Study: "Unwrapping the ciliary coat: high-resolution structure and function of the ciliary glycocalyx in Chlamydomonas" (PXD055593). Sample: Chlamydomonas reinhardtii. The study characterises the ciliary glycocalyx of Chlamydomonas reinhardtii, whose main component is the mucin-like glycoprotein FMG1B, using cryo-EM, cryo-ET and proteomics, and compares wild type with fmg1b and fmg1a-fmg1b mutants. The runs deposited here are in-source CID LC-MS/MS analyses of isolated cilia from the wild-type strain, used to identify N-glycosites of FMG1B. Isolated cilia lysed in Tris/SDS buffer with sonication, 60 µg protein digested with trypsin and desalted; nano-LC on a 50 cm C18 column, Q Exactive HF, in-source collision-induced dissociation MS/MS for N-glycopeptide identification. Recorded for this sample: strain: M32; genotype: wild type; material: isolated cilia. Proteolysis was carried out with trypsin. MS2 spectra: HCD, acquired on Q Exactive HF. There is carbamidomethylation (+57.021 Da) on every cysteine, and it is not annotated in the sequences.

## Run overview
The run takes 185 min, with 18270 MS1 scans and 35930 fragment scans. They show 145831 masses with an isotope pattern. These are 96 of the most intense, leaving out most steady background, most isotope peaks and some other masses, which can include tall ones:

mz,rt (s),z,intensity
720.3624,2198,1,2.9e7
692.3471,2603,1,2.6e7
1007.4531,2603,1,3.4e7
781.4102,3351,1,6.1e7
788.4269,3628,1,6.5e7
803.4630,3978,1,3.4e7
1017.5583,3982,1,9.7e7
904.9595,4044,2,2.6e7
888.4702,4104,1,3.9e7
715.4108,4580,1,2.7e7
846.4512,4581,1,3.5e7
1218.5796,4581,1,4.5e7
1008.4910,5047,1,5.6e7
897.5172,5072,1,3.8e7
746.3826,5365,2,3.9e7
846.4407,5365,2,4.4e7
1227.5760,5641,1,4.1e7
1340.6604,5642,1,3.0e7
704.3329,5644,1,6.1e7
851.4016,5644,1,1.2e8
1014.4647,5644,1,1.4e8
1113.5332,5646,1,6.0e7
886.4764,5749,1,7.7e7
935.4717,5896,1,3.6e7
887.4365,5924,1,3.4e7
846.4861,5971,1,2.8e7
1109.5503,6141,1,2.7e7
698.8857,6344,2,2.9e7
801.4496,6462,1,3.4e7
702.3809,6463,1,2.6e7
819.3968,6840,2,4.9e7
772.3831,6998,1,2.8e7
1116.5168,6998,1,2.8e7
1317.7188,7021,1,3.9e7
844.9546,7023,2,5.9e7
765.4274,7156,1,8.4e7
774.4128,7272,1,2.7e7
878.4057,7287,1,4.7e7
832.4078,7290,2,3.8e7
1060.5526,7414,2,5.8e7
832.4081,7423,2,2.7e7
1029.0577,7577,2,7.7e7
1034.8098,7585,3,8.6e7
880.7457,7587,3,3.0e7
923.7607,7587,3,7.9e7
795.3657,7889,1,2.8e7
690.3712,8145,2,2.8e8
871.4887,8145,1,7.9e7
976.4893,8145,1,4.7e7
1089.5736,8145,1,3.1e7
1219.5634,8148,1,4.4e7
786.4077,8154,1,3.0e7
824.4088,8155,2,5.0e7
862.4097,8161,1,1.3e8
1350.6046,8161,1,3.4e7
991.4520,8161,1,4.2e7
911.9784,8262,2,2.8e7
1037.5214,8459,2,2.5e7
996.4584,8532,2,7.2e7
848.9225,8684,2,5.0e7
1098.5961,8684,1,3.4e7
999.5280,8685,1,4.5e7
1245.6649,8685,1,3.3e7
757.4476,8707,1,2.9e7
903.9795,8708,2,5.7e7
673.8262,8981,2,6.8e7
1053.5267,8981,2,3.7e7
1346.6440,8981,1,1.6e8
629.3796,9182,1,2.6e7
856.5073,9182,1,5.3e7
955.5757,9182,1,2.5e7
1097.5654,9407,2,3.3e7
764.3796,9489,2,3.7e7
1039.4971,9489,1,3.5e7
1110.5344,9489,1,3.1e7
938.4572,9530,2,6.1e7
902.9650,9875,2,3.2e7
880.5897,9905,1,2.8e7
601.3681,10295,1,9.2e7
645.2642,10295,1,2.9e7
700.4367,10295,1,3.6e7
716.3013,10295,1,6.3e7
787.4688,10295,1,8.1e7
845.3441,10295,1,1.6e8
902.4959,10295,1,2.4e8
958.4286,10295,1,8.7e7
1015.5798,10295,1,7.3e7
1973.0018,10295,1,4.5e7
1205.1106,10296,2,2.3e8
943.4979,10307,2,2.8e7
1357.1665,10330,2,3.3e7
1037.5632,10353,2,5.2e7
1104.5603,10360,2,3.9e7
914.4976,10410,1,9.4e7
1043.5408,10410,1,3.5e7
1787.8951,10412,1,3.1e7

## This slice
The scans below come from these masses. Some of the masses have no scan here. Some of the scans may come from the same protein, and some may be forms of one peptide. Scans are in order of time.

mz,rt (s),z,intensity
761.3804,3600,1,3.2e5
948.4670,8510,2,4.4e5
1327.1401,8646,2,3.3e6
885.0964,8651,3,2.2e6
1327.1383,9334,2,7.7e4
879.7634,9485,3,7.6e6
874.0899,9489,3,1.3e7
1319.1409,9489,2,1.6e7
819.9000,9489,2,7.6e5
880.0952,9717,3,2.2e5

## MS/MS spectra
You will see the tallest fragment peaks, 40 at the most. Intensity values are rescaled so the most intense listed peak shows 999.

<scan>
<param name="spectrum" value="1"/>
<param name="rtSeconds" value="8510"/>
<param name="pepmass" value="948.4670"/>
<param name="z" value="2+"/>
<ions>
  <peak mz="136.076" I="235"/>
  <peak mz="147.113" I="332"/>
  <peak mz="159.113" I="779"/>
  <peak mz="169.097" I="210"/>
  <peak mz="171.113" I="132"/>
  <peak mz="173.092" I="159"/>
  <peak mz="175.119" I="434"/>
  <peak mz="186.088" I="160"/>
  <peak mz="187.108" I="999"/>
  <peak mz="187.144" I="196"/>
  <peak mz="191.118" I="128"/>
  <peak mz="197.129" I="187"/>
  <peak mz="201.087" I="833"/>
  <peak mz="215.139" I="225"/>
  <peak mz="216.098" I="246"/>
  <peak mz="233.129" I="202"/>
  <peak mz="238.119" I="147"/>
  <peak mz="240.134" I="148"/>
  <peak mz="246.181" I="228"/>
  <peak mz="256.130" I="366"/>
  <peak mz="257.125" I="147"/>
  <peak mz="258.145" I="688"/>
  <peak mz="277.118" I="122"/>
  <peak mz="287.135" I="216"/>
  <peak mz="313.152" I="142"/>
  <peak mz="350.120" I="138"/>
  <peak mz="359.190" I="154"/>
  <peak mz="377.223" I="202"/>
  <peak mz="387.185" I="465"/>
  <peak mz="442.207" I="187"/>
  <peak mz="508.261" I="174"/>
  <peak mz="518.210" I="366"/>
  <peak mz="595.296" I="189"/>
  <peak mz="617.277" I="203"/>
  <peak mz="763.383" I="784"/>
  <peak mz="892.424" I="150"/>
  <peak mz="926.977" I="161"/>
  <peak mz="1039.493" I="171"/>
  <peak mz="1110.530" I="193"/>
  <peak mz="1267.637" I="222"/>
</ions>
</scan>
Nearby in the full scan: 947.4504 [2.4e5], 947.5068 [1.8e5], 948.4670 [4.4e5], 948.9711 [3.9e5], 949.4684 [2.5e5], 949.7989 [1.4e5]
Identified fragments: 147.113 is y1, 159.113 is a2, 169.097 is b2-H2O, 171.113 is VA internal, 173.092 is AE-CO internal, 186.088 is NA internal, 187.108 is b2, 187.144 is IT-CO internal, 197.129 is IT-H2O internal, 201.087 is AE internal, 215.139 is IT internal, 216.098 is TN internal, 238.119 is PAS-H2O internal, 240.134 is b3-H2O, 246.181 is y2, 256.130 is PAS internal, 257.125 is NAA internal, 258.145 is b3, 277.118 is FE internal, 287.135 is TNA internal, 350.120 is SMM internal, 359.190 is a4, 377.223 is y3, 387.185 is b4, 508.261 is y4, 518.210 is PASMM internal, 595.296 is y5, 617.277 is PASMMV internal, 763.383 is y7, 892.424 is y8, 1039.493 is y9, 1110.530 is y10
ID: SVAEITNAAFEPASMMVK
Conf.: 99%
Source protein: Tubulin alpha-1 chain (TUBA1, P09204) (or a close relative)

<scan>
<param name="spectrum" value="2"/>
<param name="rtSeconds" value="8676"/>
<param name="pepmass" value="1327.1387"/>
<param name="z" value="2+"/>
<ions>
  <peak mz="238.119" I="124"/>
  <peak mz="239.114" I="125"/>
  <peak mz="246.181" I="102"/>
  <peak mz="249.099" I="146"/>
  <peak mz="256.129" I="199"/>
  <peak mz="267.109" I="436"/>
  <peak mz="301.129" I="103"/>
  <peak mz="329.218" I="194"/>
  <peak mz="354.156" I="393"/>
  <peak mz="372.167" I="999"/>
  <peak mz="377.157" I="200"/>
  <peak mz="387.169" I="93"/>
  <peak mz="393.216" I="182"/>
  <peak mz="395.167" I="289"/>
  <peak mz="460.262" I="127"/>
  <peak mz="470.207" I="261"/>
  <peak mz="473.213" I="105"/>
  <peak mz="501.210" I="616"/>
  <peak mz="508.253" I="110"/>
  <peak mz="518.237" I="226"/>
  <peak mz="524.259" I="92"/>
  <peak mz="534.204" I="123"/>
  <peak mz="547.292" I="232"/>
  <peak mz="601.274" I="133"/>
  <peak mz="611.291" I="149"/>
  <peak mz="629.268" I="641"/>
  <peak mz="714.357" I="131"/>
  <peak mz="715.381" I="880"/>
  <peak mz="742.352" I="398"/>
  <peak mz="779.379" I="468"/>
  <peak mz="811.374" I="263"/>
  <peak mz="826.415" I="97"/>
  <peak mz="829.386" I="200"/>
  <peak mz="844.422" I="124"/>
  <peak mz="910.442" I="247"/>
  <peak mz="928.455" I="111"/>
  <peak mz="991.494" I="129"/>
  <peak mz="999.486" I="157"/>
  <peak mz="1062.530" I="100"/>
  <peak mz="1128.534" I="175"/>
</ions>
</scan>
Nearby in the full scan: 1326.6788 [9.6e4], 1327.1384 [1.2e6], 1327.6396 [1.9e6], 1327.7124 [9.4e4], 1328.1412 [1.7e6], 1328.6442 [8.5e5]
Identified fragments: 238.119 is PAS-H2O internal, 239.114 is HE-CO internal, 246.181 is y2, 249.099 is HE-H2O internal, 256.129 is PAS internal, 267.109 is HE internal, 301.129 is YH internal, 329.218 is y3-CH4SO, 354.156 is b3-H2O, 372.167 is b3, 377.157 is HEQ-H2O internal, 387.169 is PASM internal, 393.216 is y3, 395.167 is HEQ internal, 460.262 is y4-CH4SO, 473.213 is a4, 501.210 is b4, 508.253 is HEQL internal, 524.259 is y4, 534.204 is PASMM[Oxidation] internal, 547.292 is y5-CH4SO, 601.274 is a5, 611.291 is y5, 629.268 is b5, 714.357 is a6, 715.381 is y7-CH4SO, 742.352 is b6, 779.379 is y7, 811.374 is b7-H2O, 829.386 is b7, 844.422 is y8-CH4SO, 910.442 is b8-H2O, 928.455 is b8, 991.494 is y9-CH4SO, 999.486 is b9, 1062.530 is y10-CH4SO, 1128.534 is b10
ID: AYHEQLSVAEITNAAFEPASMM[Oxidation]VK
Conf.: 95%
Source protein: Tubulin alpha-1 chain (TUBA1, P09204) (or a close relative)

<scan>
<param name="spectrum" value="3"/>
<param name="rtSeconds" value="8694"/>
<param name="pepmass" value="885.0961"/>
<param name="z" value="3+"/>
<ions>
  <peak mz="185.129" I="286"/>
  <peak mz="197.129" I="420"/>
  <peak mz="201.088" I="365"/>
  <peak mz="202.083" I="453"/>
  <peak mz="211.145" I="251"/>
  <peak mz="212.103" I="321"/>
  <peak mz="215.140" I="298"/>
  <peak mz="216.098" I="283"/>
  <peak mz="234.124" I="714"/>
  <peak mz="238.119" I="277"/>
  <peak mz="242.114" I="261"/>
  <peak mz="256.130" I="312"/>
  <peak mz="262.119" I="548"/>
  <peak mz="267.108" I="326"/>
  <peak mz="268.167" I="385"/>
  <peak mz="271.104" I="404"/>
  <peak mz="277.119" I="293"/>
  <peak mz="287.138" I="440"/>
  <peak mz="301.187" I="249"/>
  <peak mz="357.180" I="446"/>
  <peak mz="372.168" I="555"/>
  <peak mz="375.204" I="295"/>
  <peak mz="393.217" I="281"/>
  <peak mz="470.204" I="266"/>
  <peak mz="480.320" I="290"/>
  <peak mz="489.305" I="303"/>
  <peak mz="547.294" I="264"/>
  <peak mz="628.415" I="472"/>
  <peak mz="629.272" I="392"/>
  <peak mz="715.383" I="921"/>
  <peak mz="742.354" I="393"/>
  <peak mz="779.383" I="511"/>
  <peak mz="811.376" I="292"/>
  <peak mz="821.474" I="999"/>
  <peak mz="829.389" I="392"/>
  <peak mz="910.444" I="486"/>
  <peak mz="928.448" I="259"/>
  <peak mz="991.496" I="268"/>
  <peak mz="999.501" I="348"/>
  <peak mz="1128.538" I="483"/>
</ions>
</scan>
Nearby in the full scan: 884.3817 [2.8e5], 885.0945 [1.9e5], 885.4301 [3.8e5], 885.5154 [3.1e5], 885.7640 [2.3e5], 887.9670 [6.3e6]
Same neutral mass as scan 2, in a different charge state and at about the same time. The peaks in common include that scan's b5, b6, b7, b8, b9, b10, y3 and y7.
Identified fragments: 238.119 is PAS-H2O internal, 256.130 is PAS internal, 287.138 is TNA internal, 372.168 is b3, 393.217 is y3, 547.294 is y5-CH4SO, 629.272 is b5, 715.383 is y7-CH4SO, 742.354 is b6, 779.383 is y7, 811.376 is b7-H2O, 829.389 is b7, 910.444 is b8-H2O, 928.448 is b8, 991.496 is y9-CH4SO, 999.501 is b9, 1128.538 is b10
ID: AYHEQLSVAEITNAAFEPASMM[Oxidation]VK
Conf.: 80%
Other contenders: AYHEQLSVAEITNAAFEPASM[Oxidation]MVK 10%
Positional isomers that this scan does not fully resolve.
Source protein: Tubulin alpha-1 chain (TUBA1, P09204) (or a close relative)

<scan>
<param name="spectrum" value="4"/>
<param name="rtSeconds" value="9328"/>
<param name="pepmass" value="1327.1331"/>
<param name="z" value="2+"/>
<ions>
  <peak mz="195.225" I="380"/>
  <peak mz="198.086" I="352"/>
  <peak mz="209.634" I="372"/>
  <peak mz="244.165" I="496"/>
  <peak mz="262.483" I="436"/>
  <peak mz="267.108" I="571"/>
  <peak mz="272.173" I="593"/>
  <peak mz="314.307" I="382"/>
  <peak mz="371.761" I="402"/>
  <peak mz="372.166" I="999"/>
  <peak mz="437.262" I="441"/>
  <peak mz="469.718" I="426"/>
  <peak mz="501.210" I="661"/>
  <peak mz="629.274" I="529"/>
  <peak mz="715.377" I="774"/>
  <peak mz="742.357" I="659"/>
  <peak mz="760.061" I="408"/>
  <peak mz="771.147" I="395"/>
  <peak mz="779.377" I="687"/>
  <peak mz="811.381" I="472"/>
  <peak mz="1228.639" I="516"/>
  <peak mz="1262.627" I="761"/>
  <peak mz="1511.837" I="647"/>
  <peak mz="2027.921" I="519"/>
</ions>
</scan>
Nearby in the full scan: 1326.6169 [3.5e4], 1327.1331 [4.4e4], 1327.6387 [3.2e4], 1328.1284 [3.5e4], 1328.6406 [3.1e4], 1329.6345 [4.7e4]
Identified fragments: 372.166 is b3, 501.210 is b4, 629.274 is b5, 715.377 is y7-CH4SO, 742.357 is b6, 779.377 is y7, 811.381 is b7-H2O
ID: AYHEQLSVAEITNAAFEPASM[Oxidation]MVK
Conf.: 30%
Other contenders: AYHEQLSVAEITNAAFEPASMM[Oxidation]VK 30%
Positional isomers that this scan does not fully resolve.
Source protein: Tubulin alpha-1 chain (TUBA1, P09204) (or a close relative), if the peptide is right

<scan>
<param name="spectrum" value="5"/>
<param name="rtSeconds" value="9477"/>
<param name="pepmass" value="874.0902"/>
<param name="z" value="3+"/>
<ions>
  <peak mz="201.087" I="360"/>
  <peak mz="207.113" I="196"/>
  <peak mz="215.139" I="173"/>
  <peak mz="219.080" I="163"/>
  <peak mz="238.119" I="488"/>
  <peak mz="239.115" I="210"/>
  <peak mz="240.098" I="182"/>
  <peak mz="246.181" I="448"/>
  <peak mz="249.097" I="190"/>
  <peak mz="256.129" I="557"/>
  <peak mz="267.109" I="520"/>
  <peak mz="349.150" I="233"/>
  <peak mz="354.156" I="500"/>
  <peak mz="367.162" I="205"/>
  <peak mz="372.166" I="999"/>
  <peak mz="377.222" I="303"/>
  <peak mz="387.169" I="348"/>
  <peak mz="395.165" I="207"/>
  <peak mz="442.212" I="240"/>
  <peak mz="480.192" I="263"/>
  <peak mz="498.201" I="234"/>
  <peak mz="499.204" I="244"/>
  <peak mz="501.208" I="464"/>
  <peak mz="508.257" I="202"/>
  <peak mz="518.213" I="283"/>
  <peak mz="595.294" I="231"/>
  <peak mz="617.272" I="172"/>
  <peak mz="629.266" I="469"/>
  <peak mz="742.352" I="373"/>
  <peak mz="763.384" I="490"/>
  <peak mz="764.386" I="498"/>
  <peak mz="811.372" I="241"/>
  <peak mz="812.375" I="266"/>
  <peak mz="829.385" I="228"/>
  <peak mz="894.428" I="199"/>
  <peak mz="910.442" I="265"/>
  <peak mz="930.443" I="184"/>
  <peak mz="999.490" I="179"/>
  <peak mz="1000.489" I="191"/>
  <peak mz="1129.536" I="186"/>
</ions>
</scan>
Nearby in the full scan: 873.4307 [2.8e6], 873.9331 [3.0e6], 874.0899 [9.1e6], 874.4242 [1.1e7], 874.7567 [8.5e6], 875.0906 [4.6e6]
Identified fragments: 201.087 is AE internal, 207.113 is a2, 215.139 is IT internal, 219.080 is SM internal, 238.119 is PAS-H2O internal, 239.115 is HE-CO internal, 240.098 is N[Ammonia-loss]AA internal, 246.181 is y2, 249.097 is HE-H2O internal, 256.129 is PAS internal, 267.109 is HE internal, 354.156 is b3-H2O, 372.166 is b3, 377.222 is y3, 387.169 is N[Ammonia-loss]AAF internal, 395.165 is HEQ internal, 501.208 is b4, 508.257 is y4, 518.213 is PASMM internal, 595.294 is y5, 629.266 is b5, 742.352 is b6, 763.384 is y7, 829.385 is b7, 910.442 is b8-H2O, 999.490 is b9, 1000.489 is b9 M+1
ID: AYHEQLSVAEITN[Ammonia-loss]AAFEPASMMVK
Conf.: 30%
Source protein: Tubulin alpha-1 chain (TUBA1, P09204) (or a close relative), if the peptide is right

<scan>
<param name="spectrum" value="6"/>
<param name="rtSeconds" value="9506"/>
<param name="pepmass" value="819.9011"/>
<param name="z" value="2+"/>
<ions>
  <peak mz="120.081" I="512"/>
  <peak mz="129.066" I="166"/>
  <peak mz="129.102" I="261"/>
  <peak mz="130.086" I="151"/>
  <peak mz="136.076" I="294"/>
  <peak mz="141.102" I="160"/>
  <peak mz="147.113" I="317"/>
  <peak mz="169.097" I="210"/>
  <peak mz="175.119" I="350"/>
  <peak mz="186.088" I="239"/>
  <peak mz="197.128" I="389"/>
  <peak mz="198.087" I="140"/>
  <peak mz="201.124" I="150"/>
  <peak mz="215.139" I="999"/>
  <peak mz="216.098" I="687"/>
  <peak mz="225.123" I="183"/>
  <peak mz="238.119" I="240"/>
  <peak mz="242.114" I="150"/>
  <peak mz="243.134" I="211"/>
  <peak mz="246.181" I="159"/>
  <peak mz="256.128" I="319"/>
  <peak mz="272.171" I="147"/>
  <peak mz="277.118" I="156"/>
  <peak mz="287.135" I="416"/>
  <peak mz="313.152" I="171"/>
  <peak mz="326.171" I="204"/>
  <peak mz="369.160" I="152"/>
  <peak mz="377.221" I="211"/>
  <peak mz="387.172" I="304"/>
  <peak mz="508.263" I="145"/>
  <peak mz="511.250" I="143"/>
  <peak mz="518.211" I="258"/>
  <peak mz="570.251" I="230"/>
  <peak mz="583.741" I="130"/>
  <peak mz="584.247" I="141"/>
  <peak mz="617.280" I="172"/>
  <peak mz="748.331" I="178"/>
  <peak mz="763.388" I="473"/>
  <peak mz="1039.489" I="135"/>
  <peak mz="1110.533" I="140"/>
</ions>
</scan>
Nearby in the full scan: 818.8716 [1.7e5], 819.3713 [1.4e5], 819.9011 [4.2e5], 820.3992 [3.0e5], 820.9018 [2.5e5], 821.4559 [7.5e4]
Against scan 1, the neutral mass is about 257.13 Da lighter. The peaks in common include scan 1's y1, y2, y3, y4, y7, y9 and y10.
Identified fragments: 120.081 is imm. F, 129.102 is y1-H2O, 130.086 is y1-NH3, 147.113 is y1, 215.139 is a2, 225.123 is b2-H2O, 238.119 is PAS-H2O internal, 243.134 is b2, 246.181 is y2, 256.128 is PAS internal, 287.135 is TNA internal, 326.171 is b3-H2O, 377.221 is y3, 387.172 is PASM internal, 508.263 is y4, 511.250 is b5-H2O, 518.211 is PASMM internal, 617.280 is PASMMV internal, 763.388 is y7, 1039.489 is y9, 1110.533 is y10
ID: EITNAAFEPASMMVK
Conf.: 99%
Source protein: Tubulin alpha-1 chain (TUBA1, P09204) (or a close relative)

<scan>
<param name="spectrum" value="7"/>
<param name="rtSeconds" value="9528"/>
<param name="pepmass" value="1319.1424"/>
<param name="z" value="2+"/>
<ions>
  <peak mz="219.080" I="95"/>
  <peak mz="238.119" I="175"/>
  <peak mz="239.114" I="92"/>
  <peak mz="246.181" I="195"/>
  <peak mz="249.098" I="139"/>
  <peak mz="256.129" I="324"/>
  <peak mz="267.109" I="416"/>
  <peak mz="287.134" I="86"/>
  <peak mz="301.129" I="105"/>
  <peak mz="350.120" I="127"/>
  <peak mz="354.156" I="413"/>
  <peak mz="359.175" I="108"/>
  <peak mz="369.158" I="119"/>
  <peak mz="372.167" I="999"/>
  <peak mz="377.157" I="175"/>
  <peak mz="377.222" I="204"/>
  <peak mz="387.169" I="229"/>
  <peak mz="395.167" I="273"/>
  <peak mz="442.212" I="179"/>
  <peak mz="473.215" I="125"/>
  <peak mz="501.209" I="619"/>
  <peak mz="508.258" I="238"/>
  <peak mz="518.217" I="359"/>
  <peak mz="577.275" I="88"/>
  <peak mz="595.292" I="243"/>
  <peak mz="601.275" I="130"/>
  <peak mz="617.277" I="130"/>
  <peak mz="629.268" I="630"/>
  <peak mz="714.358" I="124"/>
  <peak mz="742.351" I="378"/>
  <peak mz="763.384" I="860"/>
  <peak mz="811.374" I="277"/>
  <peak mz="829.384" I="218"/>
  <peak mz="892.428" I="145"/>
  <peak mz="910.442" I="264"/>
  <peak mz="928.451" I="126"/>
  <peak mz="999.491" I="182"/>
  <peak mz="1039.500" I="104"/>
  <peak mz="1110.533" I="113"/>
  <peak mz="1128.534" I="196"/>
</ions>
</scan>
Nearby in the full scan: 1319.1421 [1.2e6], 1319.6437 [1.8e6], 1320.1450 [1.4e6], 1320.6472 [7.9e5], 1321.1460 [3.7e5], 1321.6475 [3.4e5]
Relative to scan 2, this peptide measures about 15.99 Da lighter. The peaks in common include that scan's b4, b5, b6, b7, b8, b9, b10 and y2. Moved by the same mass: that scan's y3 to 377.222, y4 to 508.258, y5 to 595.292, y7 to 763.384.
Identified fragments: 219.080 is SM internal, 238.119 is PAS-H2O internal, 239.114 is HE-CO internal, 246.181 is y2, 249.098 is HE-H2O internal, 256.129 is PAS internal, 267.109 is HE internal, 287.134 is TNA internal, 301.129 is YH internal, 350.120 is SMM internal, 354.156 is b3-H2O, 372.167 is b3, 377.157 is HEQ-H2O internal, 377.222 is y3, 387.169 is PASM internal, 395.167 is HEQ internal, 473.215 is a4, 501.209 is b4, 508.258 is y4, 595.292 is y5, 601.275 is a5, 617.277 is PASMMV internal, 629.268 is b5, 714.358 is a6, 742.351 is b6, 763.384 is y7, 811.374 is b7-H2O, 829.384 is b7, 892.428 is y8, 910.442 is b8-H2O, 928.451 is b8, 999.491 is b9, 1039.500 is y9, 1110.533 is y10, 1128.534 is b10
ID: AYHEQLSVAEITNAAFEPASMMVK
Conf.: 99%
Source protein: Tubulin alpha-1 chain (TUBA1, P09204) (or a close relative)

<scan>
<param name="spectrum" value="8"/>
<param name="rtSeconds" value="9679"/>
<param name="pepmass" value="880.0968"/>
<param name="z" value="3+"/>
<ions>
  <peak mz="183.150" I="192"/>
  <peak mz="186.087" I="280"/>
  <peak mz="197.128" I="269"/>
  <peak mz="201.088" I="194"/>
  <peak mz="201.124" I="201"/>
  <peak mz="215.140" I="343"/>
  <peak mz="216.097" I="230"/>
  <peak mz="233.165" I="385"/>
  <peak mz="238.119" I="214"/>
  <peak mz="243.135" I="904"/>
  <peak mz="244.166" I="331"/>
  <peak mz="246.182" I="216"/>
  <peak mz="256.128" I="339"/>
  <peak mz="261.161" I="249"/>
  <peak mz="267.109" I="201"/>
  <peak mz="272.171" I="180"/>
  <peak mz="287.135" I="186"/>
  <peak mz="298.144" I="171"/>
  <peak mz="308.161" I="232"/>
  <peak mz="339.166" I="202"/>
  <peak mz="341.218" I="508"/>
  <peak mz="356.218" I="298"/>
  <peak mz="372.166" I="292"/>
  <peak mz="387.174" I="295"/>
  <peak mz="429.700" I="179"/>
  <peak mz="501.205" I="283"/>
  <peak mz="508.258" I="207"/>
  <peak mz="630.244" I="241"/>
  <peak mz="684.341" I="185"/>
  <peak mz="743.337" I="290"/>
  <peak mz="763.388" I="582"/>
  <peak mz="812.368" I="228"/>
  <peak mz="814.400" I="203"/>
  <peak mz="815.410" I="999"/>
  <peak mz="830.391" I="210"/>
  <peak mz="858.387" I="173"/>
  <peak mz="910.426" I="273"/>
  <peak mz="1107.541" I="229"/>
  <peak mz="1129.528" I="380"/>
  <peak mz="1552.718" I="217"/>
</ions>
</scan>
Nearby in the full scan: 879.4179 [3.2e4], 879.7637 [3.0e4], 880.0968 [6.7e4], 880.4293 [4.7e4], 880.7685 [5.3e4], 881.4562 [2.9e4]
Relative to scan 7, the neutral mass is about 1.00 Da heavier. Shared peaks include scan 7's b3, b4, y2, y4 and y7. Shifted by that mass: scan 7's b6 to 743.337, b10 to 1129.528.
Identified fragments: 238.119 is PAS-H2O internal, 246.182 is y2, 256.128 is PAS internal, 287.135 is TNA internal, 372.166 is b3, 501.205 is b4, 508.258 is y4, 630.244 is b5, 743.337 is b6, 763.388 is y7, 812.368 is b7-H2O, 1129.528 is b10
ID: AYHEQ[Deamidated]LSVAEITNAAFEPASMMVK
Conf.: 90%
Source protein: Tubulin alpha-1 chain (TUBA1, P09204) (or a close relative)

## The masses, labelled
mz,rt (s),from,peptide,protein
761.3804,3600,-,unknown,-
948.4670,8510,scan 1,SVAEITNAAFEPASMMVK,TUBA1 (or a close relative)
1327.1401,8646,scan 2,AYHEQLSVAEITNAAFEPASMM[Oxidation]VK,TUBA1 (or a close relative)
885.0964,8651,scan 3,AYHEQLSVAEITNAAFEPASMM[Oxidation]VK (site uncertain),TUBA1 (or a close relative)
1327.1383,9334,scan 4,AYHEQLSVAEITNAAFEPASM[Oxidation]MVK (only a guess),"TUBA1 (or a close relative), if the peptide is right"
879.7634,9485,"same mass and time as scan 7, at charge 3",AYHEQLSVAEITNAAFEPASMMVK,TUBA1 (or a close relative)
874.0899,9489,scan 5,AYHEQLSVAEITN[Ammonia-loss]AAFEPASMMVK (only a guess),"TUBA1 (or a close relative), if the peptide is right"
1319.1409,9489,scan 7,AYHEQLSVAEITNAAFEPASMMVK,TUBA1 (or a close relative)
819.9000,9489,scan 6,EITNAAFEPASMMVK,TUBA1 (or a close relative)
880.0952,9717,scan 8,AYHEQ[Deamidated]LSVAEITNAAFEPASMMVK,TUBA1 (or a close relative)

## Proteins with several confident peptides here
- Scans 1, 2, 3, 6, 7 and 8: 3 peptides of Tubulin alpha-1 chain (TUBA1, P09204). These scans cover residues 281-304 of its 451 residues. Each could also come from a close relative. Scans 4 and 5 may belong here too.